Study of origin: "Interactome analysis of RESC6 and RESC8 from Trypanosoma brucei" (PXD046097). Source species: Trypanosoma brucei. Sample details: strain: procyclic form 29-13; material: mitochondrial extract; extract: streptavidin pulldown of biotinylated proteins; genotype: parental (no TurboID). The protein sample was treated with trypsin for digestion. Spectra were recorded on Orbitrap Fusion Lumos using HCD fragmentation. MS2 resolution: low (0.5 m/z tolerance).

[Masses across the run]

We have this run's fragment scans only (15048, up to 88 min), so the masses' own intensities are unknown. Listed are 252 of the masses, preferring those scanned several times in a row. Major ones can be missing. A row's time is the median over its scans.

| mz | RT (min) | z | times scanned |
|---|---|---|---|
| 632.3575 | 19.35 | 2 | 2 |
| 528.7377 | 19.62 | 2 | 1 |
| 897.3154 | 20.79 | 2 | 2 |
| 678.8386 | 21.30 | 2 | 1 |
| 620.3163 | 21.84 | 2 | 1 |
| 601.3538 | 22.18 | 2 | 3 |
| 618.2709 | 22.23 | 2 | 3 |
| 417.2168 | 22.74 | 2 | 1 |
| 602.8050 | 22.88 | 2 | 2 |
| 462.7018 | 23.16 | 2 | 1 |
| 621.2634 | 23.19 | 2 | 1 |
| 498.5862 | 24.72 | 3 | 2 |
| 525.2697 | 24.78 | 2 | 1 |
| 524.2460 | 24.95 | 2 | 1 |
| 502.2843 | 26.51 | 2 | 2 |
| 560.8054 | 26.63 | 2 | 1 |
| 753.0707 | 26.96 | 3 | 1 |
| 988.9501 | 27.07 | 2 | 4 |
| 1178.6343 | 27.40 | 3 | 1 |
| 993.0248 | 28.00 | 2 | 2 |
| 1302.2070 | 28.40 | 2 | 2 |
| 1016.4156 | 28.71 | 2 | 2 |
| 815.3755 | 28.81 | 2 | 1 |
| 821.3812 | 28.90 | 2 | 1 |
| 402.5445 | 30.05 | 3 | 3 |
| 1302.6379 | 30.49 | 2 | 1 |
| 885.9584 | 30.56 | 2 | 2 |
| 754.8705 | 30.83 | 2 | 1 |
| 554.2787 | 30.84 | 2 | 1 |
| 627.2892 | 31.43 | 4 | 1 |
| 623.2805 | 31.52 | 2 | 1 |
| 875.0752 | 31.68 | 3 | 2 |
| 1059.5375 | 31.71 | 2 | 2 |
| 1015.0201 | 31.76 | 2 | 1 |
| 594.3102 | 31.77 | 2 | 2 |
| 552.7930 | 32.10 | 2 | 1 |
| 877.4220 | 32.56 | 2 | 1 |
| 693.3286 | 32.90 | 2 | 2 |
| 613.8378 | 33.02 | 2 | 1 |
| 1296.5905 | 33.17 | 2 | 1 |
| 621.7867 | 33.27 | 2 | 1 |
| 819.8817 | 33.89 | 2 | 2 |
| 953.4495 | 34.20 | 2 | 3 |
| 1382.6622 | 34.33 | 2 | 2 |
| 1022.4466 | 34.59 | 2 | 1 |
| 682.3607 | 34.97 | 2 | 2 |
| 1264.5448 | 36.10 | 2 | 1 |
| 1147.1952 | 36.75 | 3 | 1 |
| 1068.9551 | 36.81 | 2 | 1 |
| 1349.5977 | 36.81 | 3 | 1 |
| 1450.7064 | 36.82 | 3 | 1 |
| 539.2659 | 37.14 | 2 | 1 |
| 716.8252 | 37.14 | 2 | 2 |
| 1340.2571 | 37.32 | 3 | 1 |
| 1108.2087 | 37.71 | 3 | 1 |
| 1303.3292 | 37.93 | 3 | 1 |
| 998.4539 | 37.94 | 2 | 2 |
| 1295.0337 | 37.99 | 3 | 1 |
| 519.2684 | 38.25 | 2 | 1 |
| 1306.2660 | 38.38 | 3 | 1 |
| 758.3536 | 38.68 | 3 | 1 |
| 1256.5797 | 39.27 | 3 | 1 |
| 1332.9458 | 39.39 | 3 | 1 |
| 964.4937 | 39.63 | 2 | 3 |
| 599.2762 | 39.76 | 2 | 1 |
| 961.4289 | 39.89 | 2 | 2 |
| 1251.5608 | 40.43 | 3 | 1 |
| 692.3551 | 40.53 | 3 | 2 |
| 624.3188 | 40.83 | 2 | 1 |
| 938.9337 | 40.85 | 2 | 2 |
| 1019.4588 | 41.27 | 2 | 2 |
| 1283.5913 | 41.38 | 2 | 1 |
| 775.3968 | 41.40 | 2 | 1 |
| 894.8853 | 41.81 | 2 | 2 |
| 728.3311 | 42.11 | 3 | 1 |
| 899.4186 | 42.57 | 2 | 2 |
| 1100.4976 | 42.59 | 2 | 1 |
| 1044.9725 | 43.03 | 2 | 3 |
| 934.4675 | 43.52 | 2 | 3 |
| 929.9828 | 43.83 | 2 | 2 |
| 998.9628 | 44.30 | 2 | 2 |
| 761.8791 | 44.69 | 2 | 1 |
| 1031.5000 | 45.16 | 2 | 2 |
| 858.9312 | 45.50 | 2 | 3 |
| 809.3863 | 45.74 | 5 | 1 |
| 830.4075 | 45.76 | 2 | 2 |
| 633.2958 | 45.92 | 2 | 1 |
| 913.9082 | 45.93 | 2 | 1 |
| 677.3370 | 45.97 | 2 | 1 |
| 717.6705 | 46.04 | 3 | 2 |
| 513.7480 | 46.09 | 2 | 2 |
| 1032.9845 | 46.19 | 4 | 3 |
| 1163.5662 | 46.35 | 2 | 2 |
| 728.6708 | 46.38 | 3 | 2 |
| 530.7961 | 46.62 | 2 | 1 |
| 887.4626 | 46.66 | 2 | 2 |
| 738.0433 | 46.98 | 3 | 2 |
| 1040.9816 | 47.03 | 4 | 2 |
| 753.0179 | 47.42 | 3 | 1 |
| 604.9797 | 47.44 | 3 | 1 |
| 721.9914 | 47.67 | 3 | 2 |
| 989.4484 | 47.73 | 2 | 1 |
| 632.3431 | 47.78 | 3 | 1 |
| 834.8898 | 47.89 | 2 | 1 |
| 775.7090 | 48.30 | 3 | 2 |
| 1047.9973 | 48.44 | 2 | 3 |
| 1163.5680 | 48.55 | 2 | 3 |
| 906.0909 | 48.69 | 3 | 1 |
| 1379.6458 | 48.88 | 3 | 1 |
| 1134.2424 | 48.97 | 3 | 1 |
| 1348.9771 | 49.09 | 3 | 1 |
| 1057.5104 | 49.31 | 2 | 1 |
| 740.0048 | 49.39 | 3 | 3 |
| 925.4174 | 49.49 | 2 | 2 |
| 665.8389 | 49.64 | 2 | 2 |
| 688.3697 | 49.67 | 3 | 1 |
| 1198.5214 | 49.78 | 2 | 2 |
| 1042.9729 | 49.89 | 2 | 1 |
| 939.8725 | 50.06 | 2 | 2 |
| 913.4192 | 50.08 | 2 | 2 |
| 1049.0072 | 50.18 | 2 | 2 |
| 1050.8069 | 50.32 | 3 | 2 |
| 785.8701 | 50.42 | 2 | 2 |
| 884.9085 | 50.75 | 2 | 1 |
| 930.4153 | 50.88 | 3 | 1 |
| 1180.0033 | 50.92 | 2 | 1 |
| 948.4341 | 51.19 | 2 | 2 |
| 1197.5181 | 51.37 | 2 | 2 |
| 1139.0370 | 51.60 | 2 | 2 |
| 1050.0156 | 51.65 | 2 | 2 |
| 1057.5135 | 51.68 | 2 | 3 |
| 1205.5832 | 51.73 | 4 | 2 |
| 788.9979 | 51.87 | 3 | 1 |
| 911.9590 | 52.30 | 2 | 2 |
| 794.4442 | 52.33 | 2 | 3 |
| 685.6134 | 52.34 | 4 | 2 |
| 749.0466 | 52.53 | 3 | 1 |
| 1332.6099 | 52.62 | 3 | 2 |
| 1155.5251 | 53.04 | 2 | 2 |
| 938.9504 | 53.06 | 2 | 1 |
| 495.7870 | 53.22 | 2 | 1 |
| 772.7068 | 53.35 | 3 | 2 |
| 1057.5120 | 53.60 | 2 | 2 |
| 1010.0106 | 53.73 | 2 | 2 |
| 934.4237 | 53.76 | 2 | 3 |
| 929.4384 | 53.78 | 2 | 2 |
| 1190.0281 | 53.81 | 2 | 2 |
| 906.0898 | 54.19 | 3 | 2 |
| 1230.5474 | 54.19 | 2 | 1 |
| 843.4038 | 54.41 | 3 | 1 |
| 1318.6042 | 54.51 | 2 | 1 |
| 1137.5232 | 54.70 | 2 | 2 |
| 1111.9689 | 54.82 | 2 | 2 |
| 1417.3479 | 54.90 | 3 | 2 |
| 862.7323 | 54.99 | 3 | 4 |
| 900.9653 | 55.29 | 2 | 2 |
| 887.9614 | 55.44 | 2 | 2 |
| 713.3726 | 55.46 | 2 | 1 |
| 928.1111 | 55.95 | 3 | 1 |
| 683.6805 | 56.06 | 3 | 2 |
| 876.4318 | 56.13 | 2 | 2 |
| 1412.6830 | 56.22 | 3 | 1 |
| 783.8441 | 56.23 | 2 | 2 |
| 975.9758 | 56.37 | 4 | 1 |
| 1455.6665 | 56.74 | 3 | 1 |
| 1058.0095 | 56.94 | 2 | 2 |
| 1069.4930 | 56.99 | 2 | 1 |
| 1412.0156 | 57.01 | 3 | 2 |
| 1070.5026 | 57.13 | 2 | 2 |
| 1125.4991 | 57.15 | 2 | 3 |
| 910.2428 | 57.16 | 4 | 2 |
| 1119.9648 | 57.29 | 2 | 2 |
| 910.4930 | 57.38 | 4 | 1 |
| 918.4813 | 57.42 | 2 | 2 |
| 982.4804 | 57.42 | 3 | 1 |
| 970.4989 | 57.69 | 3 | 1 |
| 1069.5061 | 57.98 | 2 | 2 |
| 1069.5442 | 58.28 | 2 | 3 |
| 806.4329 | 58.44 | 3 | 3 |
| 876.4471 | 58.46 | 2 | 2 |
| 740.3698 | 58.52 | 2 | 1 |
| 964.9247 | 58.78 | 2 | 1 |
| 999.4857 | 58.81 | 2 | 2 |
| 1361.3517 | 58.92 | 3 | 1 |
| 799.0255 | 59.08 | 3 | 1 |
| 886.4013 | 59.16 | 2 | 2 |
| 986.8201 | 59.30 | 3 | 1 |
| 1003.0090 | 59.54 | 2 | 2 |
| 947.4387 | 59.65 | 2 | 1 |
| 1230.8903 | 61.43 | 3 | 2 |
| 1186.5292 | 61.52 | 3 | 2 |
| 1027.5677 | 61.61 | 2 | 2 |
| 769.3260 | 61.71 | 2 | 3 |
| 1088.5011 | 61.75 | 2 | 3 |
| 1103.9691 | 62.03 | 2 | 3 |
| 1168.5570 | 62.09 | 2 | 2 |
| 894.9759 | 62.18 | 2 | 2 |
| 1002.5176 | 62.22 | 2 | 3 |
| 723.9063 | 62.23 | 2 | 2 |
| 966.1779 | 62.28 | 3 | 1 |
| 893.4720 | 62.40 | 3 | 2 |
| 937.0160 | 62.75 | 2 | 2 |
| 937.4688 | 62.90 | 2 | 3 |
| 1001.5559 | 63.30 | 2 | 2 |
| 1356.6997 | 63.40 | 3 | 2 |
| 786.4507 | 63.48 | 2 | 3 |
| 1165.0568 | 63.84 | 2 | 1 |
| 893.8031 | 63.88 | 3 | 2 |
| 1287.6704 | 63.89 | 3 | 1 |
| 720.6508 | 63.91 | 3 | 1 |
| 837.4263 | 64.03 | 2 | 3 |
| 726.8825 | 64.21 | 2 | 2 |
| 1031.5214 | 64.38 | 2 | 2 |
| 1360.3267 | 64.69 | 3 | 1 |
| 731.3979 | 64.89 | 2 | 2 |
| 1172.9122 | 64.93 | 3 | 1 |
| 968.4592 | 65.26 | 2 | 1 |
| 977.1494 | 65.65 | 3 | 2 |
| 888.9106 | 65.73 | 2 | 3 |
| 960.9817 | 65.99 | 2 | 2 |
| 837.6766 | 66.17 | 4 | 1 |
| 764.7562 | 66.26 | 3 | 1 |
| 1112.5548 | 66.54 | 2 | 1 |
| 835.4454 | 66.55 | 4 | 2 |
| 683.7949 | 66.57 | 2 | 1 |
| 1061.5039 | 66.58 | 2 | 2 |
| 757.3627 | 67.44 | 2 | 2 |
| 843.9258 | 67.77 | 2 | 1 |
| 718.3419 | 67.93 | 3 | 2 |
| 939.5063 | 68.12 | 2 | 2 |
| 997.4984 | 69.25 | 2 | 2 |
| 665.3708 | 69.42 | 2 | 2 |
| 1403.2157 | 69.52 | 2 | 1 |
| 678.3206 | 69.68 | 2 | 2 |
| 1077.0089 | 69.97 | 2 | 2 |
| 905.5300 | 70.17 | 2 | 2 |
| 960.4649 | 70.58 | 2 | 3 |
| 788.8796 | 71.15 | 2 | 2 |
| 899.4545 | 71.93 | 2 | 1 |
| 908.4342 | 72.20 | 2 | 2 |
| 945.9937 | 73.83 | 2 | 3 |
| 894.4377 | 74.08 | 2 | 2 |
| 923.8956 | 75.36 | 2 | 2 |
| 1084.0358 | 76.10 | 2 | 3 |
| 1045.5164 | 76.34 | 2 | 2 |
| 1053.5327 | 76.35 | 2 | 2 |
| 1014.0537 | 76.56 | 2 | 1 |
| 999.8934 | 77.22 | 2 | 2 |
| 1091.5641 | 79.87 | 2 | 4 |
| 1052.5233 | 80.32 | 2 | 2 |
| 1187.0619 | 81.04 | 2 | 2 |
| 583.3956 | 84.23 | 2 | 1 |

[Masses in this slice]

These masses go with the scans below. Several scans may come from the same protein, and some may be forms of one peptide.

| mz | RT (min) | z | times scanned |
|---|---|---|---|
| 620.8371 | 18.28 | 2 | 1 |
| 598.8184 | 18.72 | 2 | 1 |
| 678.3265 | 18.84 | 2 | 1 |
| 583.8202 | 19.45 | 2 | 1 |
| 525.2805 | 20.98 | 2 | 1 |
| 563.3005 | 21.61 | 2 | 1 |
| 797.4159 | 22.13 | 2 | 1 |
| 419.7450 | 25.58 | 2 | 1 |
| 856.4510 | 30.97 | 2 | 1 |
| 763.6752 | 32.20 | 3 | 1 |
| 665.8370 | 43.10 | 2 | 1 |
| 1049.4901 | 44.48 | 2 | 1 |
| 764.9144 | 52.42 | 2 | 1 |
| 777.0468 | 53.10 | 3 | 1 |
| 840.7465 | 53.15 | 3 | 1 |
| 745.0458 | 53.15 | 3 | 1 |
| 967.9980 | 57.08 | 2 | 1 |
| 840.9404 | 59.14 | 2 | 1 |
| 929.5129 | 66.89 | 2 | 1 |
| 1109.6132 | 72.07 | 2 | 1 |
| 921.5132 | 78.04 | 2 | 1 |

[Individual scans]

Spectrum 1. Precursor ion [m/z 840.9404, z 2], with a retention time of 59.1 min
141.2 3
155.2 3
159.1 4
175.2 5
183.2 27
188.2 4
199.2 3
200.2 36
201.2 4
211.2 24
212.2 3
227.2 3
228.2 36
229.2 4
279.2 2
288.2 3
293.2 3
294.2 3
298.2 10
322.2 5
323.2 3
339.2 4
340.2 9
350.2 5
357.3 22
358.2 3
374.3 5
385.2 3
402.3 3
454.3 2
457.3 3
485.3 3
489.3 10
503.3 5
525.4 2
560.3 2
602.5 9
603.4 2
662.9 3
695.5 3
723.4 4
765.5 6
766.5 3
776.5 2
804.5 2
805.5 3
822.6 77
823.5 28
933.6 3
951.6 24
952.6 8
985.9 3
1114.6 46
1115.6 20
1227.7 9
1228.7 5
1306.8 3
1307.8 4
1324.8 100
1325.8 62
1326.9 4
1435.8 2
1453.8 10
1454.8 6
Peak assignments: none
Putative IDs: unassigned

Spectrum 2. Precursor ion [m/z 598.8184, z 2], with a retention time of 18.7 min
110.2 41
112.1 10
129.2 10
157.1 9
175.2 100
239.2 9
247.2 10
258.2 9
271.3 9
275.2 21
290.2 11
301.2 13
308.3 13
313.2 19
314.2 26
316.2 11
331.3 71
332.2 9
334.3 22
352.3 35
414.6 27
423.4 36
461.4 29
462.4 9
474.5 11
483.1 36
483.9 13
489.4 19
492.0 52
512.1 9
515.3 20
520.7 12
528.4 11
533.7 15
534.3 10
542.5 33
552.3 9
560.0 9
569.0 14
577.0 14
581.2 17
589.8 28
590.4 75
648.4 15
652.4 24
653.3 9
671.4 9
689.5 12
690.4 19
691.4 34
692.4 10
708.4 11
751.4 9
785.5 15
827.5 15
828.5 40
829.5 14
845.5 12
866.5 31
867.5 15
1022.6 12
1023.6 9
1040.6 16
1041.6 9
Peak assignments: 175.2 y1 +R | 331.3 y2 +R | 708.4 y5 +YVD | 845.5 y6 +H | 423.4 y6²⁺ | 492.0 y7²⁺ +H | 542.5 y8²⁺ +T | 352.3 b3 +LTH | 489.4 b4 +H | 652.4 b5 +Y | 751.4 b6 +V | 866.5 b7 +D | 1022.6 b8 +R | 313.2 y2-H2O | 314.2 y2-NH3 | 528.4 y4-NH3 | 690.4 y5-H2O | 691.4 y5-NH3 | 827.5 y6-H2O | 828.5 y6-NH3 | 334.3 b3-H2O | 589.8 parent-H2O²⁺ | 110.2 immonium H | 653.3 b5 13C | 692.4 y5-NH3 13C | 829.5 y6-NH3 13C | 867.5 b7 13C | 1023.6 b8 13C
Putative IDs:
1) LTHHYVDRR - 0.99
Source protein: Uncharacterized protein (Tb09.160.1790, Q38FL2)

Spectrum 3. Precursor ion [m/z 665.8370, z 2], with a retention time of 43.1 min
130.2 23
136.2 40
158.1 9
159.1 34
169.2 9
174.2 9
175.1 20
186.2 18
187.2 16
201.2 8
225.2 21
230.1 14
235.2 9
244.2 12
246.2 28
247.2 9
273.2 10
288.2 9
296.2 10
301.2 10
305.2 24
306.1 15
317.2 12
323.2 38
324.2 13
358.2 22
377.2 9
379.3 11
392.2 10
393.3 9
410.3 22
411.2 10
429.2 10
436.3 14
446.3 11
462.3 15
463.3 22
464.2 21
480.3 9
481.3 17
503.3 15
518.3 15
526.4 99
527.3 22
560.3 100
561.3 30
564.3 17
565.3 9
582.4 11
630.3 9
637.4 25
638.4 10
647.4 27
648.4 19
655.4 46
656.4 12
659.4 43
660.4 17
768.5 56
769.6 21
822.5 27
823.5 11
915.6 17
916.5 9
Peak assignments: 244.2 y2 +PK | 301.2 y3 +G | 358.2 y4 +G | 429.2 y5 +A | 526.4 y6 +P | 655.4 y7 +E | 768.5 y8 +L | 915.6 y9 +F | 130.2 y1-NH3 | 169.2 b2-H2O | 659.4 b6-NH3 | 159.1 a2 | 527.3 y6 13C | 656.4 y7 13C | 660.4 b6-NH3 13C | 769.6 y8 13C | 916.5 y9 13C
Putative IDs:
1) VSDNFLEPAGGPK - 0.99
Source protein: Uncharacterized protein (Tb09.160.1790, Q38FL2)

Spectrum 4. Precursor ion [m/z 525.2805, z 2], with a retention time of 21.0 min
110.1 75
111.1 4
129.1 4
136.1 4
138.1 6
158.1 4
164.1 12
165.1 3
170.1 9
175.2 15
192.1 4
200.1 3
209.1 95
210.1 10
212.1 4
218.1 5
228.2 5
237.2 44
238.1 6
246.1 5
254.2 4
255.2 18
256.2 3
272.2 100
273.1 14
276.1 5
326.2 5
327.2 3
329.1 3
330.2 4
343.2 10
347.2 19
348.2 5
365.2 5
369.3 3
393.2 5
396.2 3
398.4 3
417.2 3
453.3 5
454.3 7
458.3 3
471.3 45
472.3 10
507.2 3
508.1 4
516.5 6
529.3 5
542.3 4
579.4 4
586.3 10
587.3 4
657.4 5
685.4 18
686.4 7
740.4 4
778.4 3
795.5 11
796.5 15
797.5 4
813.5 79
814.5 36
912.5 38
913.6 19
Peak assignments: 175.2 y1 +R | 272.2 y2 +P | 343.2 y3 +A | 471.3 y4 +Q | 586.3 y5 +D | 685.4 y6 +V | 813.5 y7 +Q | 912.5 y8 +V | 237.2 b2 +HV | 365.2 b3 +Q | 579.4 b5 +VD | 778.4 b7 +QA | 158.1 y1-NH3 | 254.2 y2-H2O | 255.2 y2-NH3 | 326.2 y3-NH3 | 453.3 y4-H2O | 454.3 y4-NH3 | 795.5 y7-H2O | 796.5 y7-NH3 | 347.2 b3-H2O | 209.1 a2 | 472.3 y4 13C | 587.3 y5 13C | 686.4 y6 13C | 797.5 y7-NH3 13C | 814.5 y7 13C | 913.6 y8 13C
Putative IDs:
1) HVQVDQAPR - 0.99
Source protein: 60S ribosomal protein L17, putative (Tb10.61.2090, Q385T6)

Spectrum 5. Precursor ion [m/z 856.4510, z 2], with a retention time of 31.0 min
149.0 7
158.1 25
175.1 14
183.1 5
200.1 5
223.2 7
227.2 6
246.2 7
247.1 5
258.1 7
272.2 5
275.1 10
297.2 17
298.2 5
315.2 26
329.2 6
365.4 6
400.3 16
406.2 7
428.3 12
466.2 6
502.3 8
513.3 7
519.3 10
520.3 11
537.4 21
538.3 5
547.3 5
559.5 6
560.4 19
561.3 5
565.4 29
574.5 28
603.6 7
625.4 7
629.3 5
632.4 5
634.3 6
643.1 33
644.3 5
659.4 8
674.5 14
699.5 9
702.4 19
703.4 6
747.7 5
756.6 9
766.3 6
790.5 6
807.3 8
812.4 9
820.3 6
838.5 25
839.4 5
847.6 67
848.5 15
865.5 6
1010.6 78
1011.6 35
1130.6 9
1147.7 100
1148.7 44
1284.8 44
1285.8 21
Peak assignments: 175.1 y1 +R | 406.2 y4 +GSS | 519.3 y5 +L | 632.4 y6 +I | 790.5 y8 +GT | 1010.6 y10 +YG | 1147.7 y11 +H | 574.5 y11²⁺ | 1284.8 y12 +H | 643.1 y12²⁺ | 699.5 y13²⁺ +I | 756.6 y14²⁺ +N | 315.2 b3 +VTN | 428.3 b4 +I | 565.4 b5 +H | 702.4 b6 +H | 865.5 b7 +Y | 158.1 y1-NH3 | 502.3 y5-NH3 | 1130.6 y11-NH3 | 183.1 b2-H2O | 297.2 b3-H2O | 547.3 b5-H2O | 400.3 a4 | 537.4 a5 | 674.5 a6 | 703.4 b6 13C | 1011.6 y10 13C | 1148.7 y11 13C | 1285.8 y12 13C
Putative IDs:
1) VTNIHHYGGTILGSSR - 0.99
Source protein: ATP-dependent 6-phosphofructokinase (pfk, O15648)

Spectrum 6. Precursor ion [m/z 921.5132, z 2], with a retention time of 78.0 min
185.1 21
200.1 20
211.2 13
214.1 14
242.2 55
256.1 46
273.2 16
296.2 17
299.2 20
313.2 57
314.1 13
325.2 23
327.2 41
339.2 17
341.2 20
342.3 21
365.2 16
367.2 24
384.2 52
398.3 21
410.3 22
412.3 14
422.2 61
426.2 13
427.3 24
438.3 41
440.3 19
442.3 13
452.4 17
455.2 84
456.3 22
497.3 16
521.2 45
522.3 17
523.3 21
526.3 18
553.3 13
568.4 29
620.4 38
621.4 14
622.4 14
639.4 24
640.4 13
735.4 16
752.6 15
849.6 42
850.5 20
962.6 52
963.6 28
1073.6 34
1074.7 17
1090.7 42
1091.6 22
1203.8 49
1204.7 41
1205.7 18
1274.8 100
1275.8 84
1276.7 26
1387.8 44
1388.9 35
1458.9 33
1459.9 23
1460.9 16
Peak assignments: 365.2 y3 +SMK | 422.2 y4 +G | 521.2 y5 +V | 620.4 y6 +V | 735.4 y7 +D | 849.6 y8 +N | 962.6 y9 +L | 1090.7 y10 +Q | 1203.8 y11 +L | 1274.8 y12 +A | 1387.8 y13 +I | 1458.9 y14 +A | 256.1 b3 +AAL | 384.2 b4 +Q | 455.2 b5 +A | 568.4 b6 +I | 639.4 b7 +A | 752.6 b8 +L | 1073.6 y10-NH3 | 367.2 b4-NH3 | 438.3 b5-NH3 | 427.3 a5 | 456.3 b5 13C | 522.3 y5 13C | 640.4 b7 13C | 850.5 y8 13C | 963.6 y9 13C | 1074.7 y10-NH3 13C | 1091.6 y10 13C | 1204.7 y11 13C | 1275.8 y12 13C | 1388.9 y13 13C
Putative IDs:
1) AALQAIALQLNDVVGSMK - 0.99
Source protein: Glycerol kinase, glycosomal (GK, Q9NJP9)

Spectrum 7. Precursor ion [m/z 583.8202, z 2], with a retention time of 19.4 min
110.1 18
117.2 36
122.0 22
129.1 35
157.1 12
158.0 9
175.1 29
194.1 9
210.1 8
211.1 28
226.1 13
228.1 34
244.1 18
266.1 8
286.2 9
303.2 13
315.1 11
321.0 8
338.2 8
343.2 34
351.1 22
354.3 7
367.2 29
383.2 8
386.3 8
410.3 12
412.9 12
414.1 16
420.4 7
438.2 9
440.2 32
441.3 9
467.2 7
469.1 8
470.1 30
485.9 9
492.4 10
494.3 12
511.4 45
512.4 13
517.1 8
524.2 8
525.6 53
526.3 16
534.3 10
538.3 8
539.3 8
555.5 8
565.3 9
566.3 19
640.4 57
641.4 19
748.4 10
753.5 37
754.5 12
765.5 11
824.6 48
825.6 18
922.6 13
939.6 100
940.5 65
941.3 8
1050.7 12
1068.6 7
Peak assignments: 175.1 y1 +R | 303.2 y2 +K | 440.2 y3 +H | 511.4 y4 +A | 640.4 y5 +E | 753.5 y6 +I | 824.6 y7 +A | 412.9 y7²⁺ | 939.6 y8 +D | 534.3 y9²⁺ +Q | 228.1 b2 +VQ | 343.2 b3 +D | 414.1 b4 +A | 157.1 y1-H2O | 286.2 y2-NH3 | 494.3 y4-NH3 | 210.1 b2-H2O | 211.1 b2-NH3 | 315.1 a3 | 386.3 a4 | 110.1 immonium H | 441.3 y3 13C | 512.4 y4 13C | 641.4 y5 13C | 754.5 y6 13C | 825.6 y7 13C | 940.5 y8 13C
Putative IDs:
1) VQDAIEAHKR - 0.99
Source protein: Paraflagellar rod component, putative (Tb11.01.5100, Q382I7)

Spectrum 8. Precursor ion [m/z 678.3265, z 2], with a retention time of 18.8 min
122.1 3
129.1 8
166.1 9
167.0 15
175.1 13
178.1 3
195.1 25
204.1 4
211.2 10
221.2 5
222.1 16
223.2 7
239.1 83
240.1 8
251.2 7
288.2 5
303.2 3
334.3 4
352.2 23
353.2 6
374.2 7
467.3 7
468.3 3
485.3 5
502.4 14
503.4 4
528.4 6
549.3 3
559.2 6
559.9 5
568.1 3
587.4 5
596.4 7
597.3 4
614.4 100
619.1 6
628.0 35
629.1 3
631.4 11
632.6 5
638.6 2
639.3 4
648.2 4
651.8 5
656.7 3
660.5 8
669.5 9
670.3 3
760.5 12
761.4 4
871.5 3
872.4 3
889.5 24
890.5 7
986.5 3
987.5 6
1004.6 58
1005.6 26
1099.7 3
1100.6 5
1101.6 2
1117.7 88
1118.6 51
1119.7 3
Peak assignments: 175.1 y1 +R | 303.2 y2 +Q | 374.2 y3 +A | 502.4 y4 +K | 631.4 y5 +E | 760.5 y6 +E | 889.5 y7 +E | 1004.6 y8 +D | 1117.7 y9 +L | 628.0 y10²⁺ +H | 239.1 b2 +TH | 352.2 b3 +L | 467.3 b4 +D | 596.4 b5 +E | 485.3 y4-NH3 | 614.4 y5-NH3 | 871.5 y7-H2O | 986.5 y8-H2O | 987.5 y8-NH3 | 1099.7 y9-H2O | 1100.6 y9-NH3 | 221.2 b2-H2O | 222.1 b2-NH3 | 334.3 b3-H2O | 211.2 a2 | 669.5 parent-H2O²⁺ | 353.2 b3 13C | 503.4 y4 13C | 632.6 y5 13C | 761.4 y6 13C | 890.5 y7 13C | 1005.6 y8 13C | 1101.6 y9-NH3 13C | 1118.6 y9 13C
Putative IDs:
1) THLDEEEKAQR - 0.90
Source protein: Nodulin-like domain-containing protein (Tb07.10C21.20, Q582K8)

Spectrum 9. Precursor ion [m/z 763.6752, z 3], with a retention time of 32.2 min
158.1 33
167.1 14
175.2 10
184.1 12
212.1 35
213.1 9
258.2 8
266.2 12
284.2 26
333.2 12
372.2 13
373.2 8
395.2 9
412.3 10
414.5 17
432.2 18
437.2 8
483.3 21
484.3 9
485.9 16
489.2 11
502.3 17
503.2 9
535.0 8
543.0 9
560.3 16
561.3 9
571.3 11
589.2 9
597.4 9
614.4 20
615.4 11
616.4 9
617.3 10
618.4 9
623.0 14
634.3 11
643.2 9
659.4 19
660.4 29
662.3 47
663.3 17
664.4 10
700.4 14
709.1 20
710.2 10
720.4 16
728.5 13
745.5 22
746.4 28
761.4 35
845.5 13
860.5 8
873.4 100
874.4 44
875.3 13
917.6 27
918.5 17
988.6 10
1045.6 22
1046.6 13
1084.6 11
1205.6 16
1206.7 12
Peak assignments: 284.2 y2 +HK | 412.3 y3 +Q | 483.3 y4 +A | 614.4 y5 +M | 761.4 y6 +F | 860.5 y7 +V | 917.6 y8 +G | 988.6 y9 +A | 1045.6 y10 +G | 1205.6 y11 +C(cam) | 660.4 y12²⁺ +N | 709.1 y13²⁺ +P | 258.2 b2 +TR | 502.3 b4 +DE | 662.3 b5 +C(cam) | 873.4 b7 +PN | 437.2 b7²⁺ | 485.9 b8²⁺ +P | 1084.6 b9 +N | 543.0 b9²⁺ | 623.0 b10²⁺ +C(cam) | 266.2 y2-H2O | 615.4 y5 13C | 663.3 b5 13C | 874.4 b7 13C | 918.5 y8 13C | 1046.6 y10 13C | 1206.7 y11 13C
Putative IDs:
1) TRDEC(cam)PNPNC(cam)GAGVFMAQHK - 0.99
Source protein: Ubiquitin-ribosomal protein eL40 fusion protein (Tb07.28B13.250, Q57WI3)

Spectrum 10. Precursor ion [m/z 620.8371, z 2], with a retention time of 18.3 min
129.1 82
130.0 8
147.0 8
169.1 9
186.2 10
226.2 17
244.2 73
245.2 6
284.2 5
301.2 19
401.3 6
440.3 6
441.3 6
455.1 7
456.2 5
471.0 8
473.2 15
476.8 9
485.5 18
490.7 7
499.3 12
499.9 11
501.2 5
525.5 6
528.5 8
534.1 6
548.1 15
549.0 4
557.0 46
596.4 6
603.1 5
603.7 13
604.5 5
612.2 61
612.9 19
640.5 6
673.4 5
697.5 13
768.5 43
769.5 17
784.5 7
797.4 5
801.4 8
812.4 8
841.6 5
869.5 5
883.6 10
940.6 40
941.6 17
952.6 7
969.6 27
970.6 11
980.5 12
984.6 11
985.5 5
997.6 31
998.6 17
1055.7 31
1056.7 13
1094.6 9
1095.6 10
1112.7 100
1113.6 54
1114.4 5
Peak assignments: 244.2 y2 +PK | 440.3 y4 +PV | 596.4 y5 +R | 697.5 y6 +T | 768.5 y7 +A | 883.6 y8 +D | 940.6 y9 +G | 471.0 y9²⁺ | 1055.7 y10 +D | 528.5 y10²⁺ | 1112.7 y11 +G | 557.0 y11²⁺ | 186.2 b2 +KG | 301.2 b3 +D | 473.2 b5 +GD | 801.4 b8 +ATR | 401.3 b8²⁺ | 997.6 b10 +PV | 499.3 b10²⁺ | 1094.6 b11 +P | 129.1 y1-H2O | 226.2 y2-H2O | 1095.6 y11-NH3 | 169.1 b2-NH3 | 284.2 b3-NH3 | 455.1 b5-H2O | 784.5 b8-NH3 | 980.5 b10-NH3 | 548.1 b11²⁺ or y11-H2O²⁺ | 612.2 parent-H2O²⁺ | 769.5 y7 13C | 941.6 y9 13C | 998.6 b10 13C | 1056.7 y10 13C | 1113.6 y11 13C
Putative IDs:
1) KGDGDATRPVPK - 0.99
Source protein: Putative enoyl-CoA reductase (ENCR, Q57ZC7)

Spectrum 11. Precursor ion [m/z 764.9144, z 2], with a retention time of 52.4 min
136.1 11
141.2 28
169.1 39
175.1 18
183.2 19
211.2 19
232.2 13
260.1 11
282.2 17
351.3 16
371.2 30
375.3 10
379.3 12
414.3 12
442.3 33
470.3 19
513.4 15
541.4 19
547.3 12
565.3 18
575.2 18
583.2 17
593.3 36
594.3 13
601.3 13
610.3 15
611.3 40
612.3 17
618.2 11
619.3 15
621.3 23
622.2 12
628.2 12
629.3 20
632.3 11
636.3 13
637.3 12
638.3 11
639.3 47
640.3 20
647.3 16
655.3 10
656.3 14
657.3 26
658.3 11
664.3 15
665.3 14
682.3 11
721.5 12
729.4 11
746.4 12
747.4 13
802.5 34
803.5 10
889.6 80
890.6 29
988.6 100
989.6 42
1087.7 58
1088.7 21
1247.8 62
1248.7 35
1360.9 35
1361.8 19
Peak assignments: 175.1 y1 +R | 375.3 y3 +VT | 632.3 y5 +QE | 802.5 y7 +GL | 889.6 y8 +S | 988.6 y9 +V | 1087.7 y10 +V | 1247.8 y11 +C(cam) | 1360.9 y12 +L | 729.4 y13²⁺ +P | 169.1 b2 +AP | 282.2 b3 +L | 442.3 b4 +C(cam) | 541.4 b5 +V | 141.2 a2 | 414.3 a4 | 513.4 a5 | 803.5 y7 13C | 890.6 y8 13C | 989.6 y9 13C | 1088.7 y10 13C | 1248.7 y11 13C | 1361.8 y12 13C
Putative IDs:
1) APLC(cam)VVSGLQEVTR - 0.99
Source protein: 60S ribosomal protein L7a (Tb08.29O4.590, Q57VM1)

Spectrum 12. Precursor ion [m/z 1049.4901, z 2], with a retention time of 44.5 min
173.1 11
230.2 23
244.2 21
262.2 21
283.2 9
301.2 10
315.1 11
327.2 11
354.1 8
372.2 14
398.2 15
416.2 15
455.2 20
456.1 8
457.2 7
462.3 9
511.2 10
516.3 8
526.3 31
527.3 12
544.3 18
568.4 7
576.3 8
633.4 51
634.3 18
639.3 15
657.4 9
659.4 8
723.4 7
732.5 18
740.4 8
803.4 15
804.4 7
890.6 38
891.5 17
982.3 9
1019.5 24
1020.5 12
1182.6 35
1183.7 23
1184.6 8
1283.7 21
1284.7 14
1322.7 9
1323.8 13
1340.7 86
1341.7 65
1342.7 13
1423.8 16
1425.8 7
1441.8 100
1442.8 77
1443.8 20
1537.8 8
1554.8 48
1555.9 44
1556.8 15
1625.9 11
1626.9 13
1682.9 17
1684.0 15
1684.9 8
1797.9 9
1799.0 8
Peak assignments: none
Putative IDs: none found

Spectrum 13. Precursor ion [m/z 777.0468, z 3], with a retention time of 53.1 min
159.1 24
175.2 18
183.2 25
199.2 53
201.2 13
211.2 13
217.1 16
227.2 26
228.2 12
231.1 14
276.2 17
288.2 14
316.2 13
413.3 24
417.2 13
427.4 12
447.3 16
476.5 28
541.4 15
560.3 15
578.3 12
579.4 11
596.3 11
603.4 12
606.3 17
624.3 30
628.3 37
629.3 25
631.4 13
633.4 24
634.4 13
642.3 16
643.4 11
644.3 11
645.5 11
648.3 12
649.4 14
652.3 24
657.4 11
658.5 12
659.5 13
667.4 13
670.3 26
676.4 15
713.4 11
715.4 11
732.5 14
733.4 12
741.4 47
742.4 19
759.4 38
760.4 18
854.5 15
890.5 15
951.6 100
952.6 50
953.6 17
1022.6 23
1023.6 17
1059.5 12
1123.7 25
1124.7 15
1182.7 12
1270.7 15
Peak assignments: 276.2 y2 +EK | 413.3 y3 +H | 541.4 y5 +GA | 628.3 y6 +S | 741.4 y7 +L | 854.5 y8 +I | 951.6 y9 +P | 476.5 y9²⁺ | 1022.6 y10 +A | 1123.7 y11 +T | 1270.7 y12 +F | 606.3 y17³⁺ | 227.2 b2 +LL | 1059.5 b10 | 645.5 b12-H2O²⁺ | 199.2 a2 | 742.4 y7 13C | 952.6 y9 13C | 1023.6 y10 13C | 1124.7 y11 13C
Putative IDs:
1) LLSEAEDDDAFTAPILSGAHEK - 0.99
Source protein: Present in the outer mitochondrial membrane proteome 10 (Tb11.01.4740, Q382L8)

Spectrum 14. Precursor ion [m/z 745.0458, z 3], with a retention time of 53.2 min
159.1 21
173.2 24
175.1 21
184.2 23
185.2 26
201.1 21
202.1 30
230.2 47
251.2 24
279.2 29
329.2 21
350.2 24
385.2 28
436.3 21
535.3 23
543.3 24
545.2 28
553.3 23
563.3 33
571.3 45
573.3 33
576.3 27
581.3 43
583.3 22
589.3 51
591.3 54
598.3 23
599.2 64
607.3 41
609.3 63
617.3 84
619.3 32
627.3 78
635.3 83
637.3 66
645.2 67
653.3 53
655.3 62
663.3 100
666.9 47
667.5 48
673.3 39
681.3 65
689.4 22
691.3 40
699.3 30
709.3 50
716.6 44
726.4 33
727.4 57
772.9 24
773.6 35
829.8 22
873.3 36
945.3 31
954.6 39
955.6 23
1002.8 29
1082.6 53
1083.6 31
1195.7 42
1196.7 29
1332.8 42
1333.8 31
Peak assignments: 175.1 y1 +R | 954.6 y8 | 1082.6 y9 +Q | 1195.7 y10 +L | 598.3 y10²⁺ | 1332.8 y11 +H | 666.9 y11²⁺ | 716.6 y12²⁺ +V | 873.3 y15²⁺ +SIL | 945.3 y17²⁺ +GS | 1002.8 y18²⁺ +D | 230.2 b2 +ND | 173.2 b3²⁺ +D | 385.2 b4-NH3 | 202.1 a2 | 576.3 y4 or b6 | 689.4 y5 or b7 | 772.9 b15²⁺ or y13²⁺ | 829.8 y14²⁺ or b16²⁺ | 159.1 immonium W | 955.6 y8 13C | 1083.6 y9 13C | 1196.7 y10 13C | 1333.8 y11 13C
Putative IDs:
1) NDDGSSILVHLQGAHLTNWR - 0.99
Source protein: glucose-6-phosphate 1-epimerase (Tb04.2L9.540, Q581U5)

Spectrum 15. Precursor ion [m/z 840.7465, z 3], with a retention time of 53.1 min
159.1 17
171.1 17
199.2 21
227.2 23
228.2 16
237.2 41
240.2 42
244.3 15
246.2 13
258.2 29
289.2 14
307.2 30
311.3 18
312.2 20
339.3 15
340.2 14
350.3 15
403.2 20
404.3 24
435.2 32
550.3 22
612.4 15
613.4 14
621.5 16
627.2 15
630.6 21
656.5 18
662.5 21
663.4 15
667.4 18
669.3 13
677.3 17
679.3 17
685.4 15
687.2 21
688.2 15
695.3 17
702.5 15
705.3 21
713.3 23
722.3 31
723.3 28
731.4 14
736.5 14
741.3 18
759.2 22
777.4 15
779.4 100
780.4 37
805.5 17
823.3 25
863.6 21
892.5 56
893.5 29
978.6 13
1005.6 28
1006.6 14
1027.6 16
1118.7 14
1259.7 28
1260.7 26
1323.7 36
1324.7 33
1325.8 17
Peak assignments: 307.2 y2 +C(cam)K | 435.2 y4 +GA | 550.3 y5 +D | 722.3 y7 +GD | 779.4 y8 +G | 892.5 y9 +I | 1005.6 y10 +L | 1118.7 y11 +L | 237.2 b2 +VH | 350.3 b3 +L | 240.2 b4²⁺ +E | 736.5 b6 +KE | 978.6 b8 +IE | 289.2 y2-H2O | 705.3 y7-NH3 | 780.4 y8 13C | 893.5 y9 13C | 1006.6 y10 13C
Putative IDs:
1) VHLEKEIETYC(cam)LLIGGDDGAC(cam)K - 0.99

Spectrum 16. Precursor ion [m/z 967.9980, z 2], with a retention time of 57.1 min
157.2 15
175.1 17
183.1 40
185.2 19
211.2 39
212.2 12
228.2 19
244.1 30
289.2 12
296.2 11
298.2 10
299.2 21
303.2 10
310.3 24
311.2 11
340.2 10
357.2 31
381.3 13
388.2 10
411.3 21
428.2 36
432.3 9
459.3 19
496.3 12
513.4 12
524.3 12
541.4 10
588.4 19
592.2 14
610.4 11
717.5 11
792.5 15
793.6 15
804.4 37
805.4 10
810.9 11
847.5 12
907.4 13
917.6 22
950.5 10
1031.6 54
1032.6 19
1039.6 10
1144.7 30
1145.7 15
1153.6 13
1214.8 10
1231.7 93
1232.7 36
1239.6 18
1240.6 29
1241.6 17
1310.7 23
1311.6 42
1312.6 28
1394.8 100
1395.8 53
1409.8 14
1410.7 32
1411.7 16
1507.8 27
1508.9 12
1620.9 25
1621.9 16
Peak assignments: 175.1 y1 +R | 289.2 y2 +N | 388.2 y3 +V | 588.4 y5 +EA | 717.5 y6 +E | 804.4 y7 +S | 917.6 y8 +L | 1031.6 y9 +N | 1144.7 y10 +L | 1231.7 y11 +S | 1394.8 y12 +Y | 1507.8 y13 +L | 185.2 b2 +AL | 299.2 b3 +N | 428.2 b4 +E | 541.4 b5 +L | 1214.8 y11-NH3 | 411.3 b4-NH3 | 524.3 b5-NH3 | 513.4 a5 | 157.2 a2 or y1-H2O | 459.3 y4 or y8²⁺ | 805.4 y7 13C | 1032.6 y9 13C | 1145.7 y10 13C | 1232.7 y11 13C | 1395.8 y12 13C | 1508.9 y13 13C
Putative IDs:
1) ALNELYSLNLSEEAVNR - 0.99
Source protein: Mevalonate kinase (Tb04.1D20.470, Q57Y11)

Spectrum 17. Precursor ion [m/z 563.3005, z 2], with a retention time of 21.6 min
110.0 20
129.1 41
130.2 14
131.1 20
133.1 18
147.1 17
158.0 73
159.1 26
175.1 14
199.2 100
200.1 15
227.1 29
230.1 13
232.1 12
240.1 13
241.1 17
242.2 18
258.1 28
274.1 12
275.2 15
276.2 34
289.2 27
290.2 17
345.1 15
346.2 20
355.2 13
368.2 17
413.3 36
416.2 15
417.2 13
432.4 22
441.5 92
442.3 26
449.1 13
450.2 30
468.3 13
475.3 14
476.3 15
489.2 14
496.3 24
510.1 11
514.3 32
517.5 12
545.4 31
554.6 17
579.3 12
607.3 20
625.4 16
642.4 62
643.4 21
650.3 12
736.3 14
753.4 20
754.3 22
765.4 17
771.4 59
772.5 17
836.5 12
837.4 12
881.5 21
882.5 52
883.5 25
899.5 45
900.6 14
Peak assignments: 147.1 y1 +K | 276.2 y2 +E | 413.3 y3 +H | 514.3 y4 +T | 642.4 y6 +GA | 771.4 y7 +E | 899.5 y8 +Q | 450.2 y8²⁺ | 227.1 b2 +LL | 355.2 b3 +Q | 129.1 y1-H2O | 496.3 y4-H2O | 625.4 y6-NH3 | 753.4 y7-H2O | 754.3 y7-NH3 | 199.2 a2 | 554.6 parent-H2O²⁺ | 110.0 immonium H | 643.4 y6 13C | 772.5 y7 13C | 900.6 y8 13C
Putative IDs:
1) LLQEGATHEK - 0.99
Source protein: Paraflagellar rod component, putative (Tb11.01.5100, Q382I7)

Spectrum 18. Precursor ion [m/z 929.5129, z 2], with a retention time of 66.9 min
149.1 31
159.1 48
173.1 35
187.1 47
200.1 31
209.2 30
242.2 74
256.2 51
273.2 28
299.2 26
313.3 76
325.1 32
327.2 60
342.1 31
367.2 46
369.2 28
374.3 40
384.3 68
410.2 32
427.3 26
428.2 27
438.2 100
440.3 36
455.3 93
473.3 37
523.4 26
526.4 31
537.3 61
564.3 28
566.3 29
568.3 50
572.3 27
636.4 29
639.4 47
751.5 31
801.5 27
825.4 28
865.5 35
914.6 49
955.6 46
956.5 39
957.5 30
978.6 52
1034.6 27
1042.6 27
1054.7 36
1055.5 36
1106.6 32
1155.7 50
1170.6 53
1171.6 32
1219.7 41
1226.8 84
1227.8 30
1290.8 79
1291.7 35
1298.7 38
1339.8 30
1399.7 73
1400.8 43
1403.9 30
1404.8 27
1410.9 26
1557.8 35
Compared with scan 6, the neutral mass is about 16.00 Da heavier. Shared peaks include scan 6's b3, b4, b5, b6 and b7. Moved by the same mass: scan 6's y4 to 438.2, y5 to 537.3, y6 to 636.4, y7 to 751.5, y8 to 865.5.
Peak assignments: 438.2 y4 | 537.3 y5 +V | 636.4 y6 +V | 751.5 y7 +D | 865.5 y8 +N | 978.6 y9 +L | 1106.6 y10 +Q | 1219.7 y11 +L | 1290.8 y12 +A | 1403.9 y13 +I | 256.2 b3 +AAL | 384.3 b4 +Q | 455.3 b5 +A | 568.3 b6 +I | 639.4 b7 +A | 367.2 b4-NH3 | 427.3 a5 | 1291.7 y12 13C | 1404.8 y13 13C
Putative IDs:
1) AALQAIALQLNDVVGSM(ox)K - 0.99
Source protein: Glycerol kinase, glycosomal (GK, Q9NJP9)

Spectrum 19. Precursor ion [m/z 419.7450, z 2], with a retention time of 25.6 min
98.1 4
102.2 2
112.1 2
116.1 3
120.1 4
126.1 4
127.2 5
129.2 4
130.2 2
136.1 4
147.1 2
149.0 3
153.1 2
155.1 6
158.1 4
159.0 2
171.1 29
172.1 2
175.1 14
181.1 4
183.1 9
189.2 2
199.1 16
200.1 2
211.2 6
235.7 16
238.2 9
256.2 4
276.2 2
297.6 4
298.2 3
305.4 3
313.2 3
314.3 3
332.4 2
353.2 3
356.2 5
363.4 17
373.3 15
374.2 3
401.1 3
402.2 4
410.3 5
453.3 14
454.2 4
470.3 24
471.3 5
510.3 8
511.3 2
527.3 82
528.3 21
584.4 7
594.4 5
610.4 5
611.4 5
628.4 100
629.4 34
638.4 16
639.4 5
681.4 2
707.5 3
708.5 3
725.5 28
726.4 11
Peak assignments: 175.1 y1 +R | 276.2 y2 +T | 373.3 y3 +P | 470.3 y4 +P | 235.7 y4²⁺ | 527.3 y5 +G | 628.4 y6 +T | 725.5 y7 +P | 363.4 y7²⁺ | 211.2 b2 +IP | 158.1 y1-NH3 | 356.2 y3-NH3 | 453.3 y4-NH3 | 510.3 y5-NH3 | 610.4 y6-H2O | 707.5 y7-H2O | 183.1 a2 | 374.2 y3 13C | 454.2 y4-NH3 13C | 471.3 y4 13C | 511.3 y5-NH3 13C | 528.3 y5 13C | 629.4 y6 13C | 726.4 y7 13C
Putative IDs:
1) IPTGPPTR - 0.99
Source protein: Uncharacterized protein (Tb09.160.1790, Q38FL2)

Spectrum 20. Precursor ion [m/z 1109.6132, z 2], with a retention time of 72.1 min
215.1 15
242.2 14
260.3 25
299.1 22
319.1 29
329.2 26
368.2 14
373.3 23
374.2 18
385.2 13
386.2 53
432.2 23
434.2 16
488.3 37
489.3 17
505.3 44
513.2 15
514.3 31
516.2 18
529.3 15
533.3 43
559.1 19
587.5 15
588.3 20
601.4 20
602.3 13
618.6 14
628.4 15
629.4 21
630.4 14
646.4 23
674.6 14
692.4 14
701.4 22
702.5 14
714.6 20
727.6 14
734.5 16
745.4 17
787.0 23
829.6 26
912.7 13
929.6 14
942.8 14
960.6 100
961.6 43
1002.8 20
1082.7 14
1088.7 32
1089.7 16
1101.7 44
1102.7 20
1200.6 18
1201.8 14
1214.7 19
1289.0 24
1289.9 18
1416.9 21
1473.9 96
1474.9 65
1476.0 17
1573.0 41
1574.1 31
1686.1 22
Peak assignments: 260.3 y2 +IK | 373.3 y3 +I | 488.3 y4 +D | 587.5 y5 +V | 734.5 y6 +F | 960.6 y8 +PE | 1088.7 y9 +K | 601.4 y10²⁺ +L | 1416.9 y13 +GAS | 1473.9 y14 +G | 1573.0 y15 +V | 787.0 y15²⁺ | 1686.1 y16 +L | 1002.8 y19²⁺ +NGF | 215.1 b2 +DV | 329.2 b3 +N | 386.2 b4 +G | 533.3 b5 +F | 646.4 b6 +L | 745.4 b7 +V | 242.2 y2-H2O | 368.2 b4-H2O | 516.2 b5-NH3 | 628.4 b6-H2O | 629.4 b6-NH3 | 727.6 b7-H2O | 505.3 a5 | 961.6 y8 13C | 1089.7 y9 13C | 1474.9 y14 13C | 1574.1 y15 13C
Putative IDs:
1) DVNGFLVGGASLKPEFVDIIK - 0.99
Source protein: Triosephosphate isomerase, glycosomal (P04789)

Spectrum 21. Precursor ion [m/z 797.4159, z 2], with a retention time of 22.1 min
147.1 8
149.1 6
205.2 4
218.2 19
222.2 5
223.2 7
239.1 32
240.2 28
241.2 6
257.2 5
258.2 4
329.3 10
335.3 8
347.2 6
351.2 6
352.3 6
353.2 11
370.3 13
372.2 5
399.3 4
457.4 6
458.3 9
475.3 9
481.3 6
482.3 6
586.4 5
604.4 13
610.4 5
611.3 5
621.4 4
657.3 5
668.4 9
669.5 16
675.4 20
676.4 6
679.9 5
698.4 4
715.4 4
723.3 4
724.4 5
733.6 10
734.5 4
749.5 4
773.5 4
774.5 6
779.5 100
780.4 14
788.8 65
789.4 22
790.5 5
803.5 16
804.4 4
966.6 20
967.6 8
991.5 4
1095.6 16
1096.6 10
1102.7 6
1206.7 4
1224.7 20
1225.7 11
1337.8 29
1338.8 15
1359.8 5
Peak assignments: 147.1 y1 +K | 218.2 y2 +A | 347.2 y3 +E | 475.3 y4 +Q | 604.4 y5 +E | 675.4 y6 +A | 803.5 y7 +K | 966.6 y8 +Y | 1095.6 y9 +E | 1224.7 y10 +E | 1337.8 y11 +L | 669.5 y11²⁺ | 733.6 y12²⁺ +K | 257.2 b2 +QK | 370.3 b3 +L | 457.4 y4-H2O | 458.3 y4-NH3 | 586.4 y5-H2O | 657.3 y6-H2O | 1206.7 y10-H2O | 239.1 b2-H2O | 353.2 b3-NH3 | 481.3 b4-H2O | 482.3 b4-NH3 | 610.4 b5-H2O | 611.3 b5-NH3 | 773.5 b6-H2O | 774.5 b6-NH3 | 1102.7 b9-NH3 | 1359.8 b11-NH3 | 329.3 y3-H2O or y6-H2O²⁺ | 788.8 parent-H2O²⁺ | 676.4 y6 13C | 804.4 y7 13C | 967.6 y8 13C | 1096.6 y9 13C | 1225.7 y10 13C | 1338.8 y11 13C
Putative IDs:
1) QKLEEYKAEQEAK - 0.99
Source protein: Uncharacterized protein (Tb10.70.6570, Q38C95)

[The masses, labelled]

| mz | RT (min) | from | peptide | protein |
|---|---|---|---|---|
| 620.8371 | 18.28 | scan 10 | KGDGDATRPVPK | ENCR |
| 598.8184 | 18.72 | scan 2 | LTHHYVDRR | Uncharacterized protein (Q38FL2) |
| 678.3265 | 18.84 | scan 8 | THLDEEEKAQR | Tb07.10C21.20 |
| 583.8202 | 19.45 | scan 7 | VQDAIEAHKR | Paraflagellar rod component, putative (Q382I7) |
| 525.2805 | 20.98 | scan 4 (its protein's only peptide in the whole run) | HVQVDQAPR | 60S ribosomal protein L17, putative (Q385T6) (rests on one peptide) |
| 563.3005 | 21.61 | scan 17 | LLQEGATHEK | Paraflagellar rod component, putative (Q382I7) |
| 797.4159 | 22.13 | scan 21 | QKLEEYKAEQEAK | Uncharacterized protein (Q38C95) |
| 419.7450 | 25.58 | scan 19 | IPTGPPTR | Uncharacterized protein (Q38FL2) |
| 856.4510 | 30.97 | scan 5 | VTNIHHYGGTILGSSR | pfk |
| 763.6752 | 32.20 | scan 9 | TRDEC(cam)PNPNC(cam)GAGVFMAQHK | Tb07.28B13.250 |
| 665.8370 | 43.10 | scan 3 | VSDNFLEPAGGPK | Uncharacterized protein (Q38FL2) |
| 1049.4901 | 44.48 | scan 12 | unassigned | - |
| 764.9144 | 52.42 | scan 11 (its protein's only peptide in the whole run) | APLC(cam)VVSGLQEVTR | Tb08.29O4.590 (rests on one peptide) |
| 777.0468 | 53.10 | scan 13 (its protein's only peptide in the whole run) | LLSEAEDDDAFTAPILSGAHEK | Present in the outer mitochondrial membrane proteome 10 (Q382L8) (rests on one peptide) |
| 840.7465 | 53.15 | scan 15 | VHLEKEIETYC(cam)LLIGGDDGAC(cam)K | - |
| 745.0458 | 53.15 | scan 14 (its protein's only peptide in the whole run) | NDDGSSILVHLQGAHLTNWR | Tb04.2L9.540 (rests on one peptide) |
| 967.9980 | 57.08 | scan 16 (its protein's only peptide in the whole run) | ALNELYSLNLSEEAVNR | Tb04.1D20.470 (rests on one peptide) |
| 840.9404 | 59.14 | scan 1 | unassigned | - |
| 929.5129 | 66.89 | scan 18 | AALQAIALQLNDVVGSM(ox)K | GK |
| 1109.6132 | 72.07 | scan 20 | DVNGFLVGGASLKPEFVDIIK | Triosephosphate isomerase, glycosomal (P04789) |
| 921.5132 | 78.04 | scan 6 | AALQAIALQLNDVVGSMK | GK |

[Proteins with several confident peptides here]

- Scans 2, 3 and 19: 3 peptides of Uncharacterized protein (Tb09.160.1790, Q38FL2). These scans cover residues 20-27, 192-204 and 440-448 of its 566 residues.
- Scans 7 and 17: 2 peptides of Paraflagellar rod component, putative (Tb11.01.5100, Q382I7). These scans cover residues 194-203 and 290-299 of its 592 residues.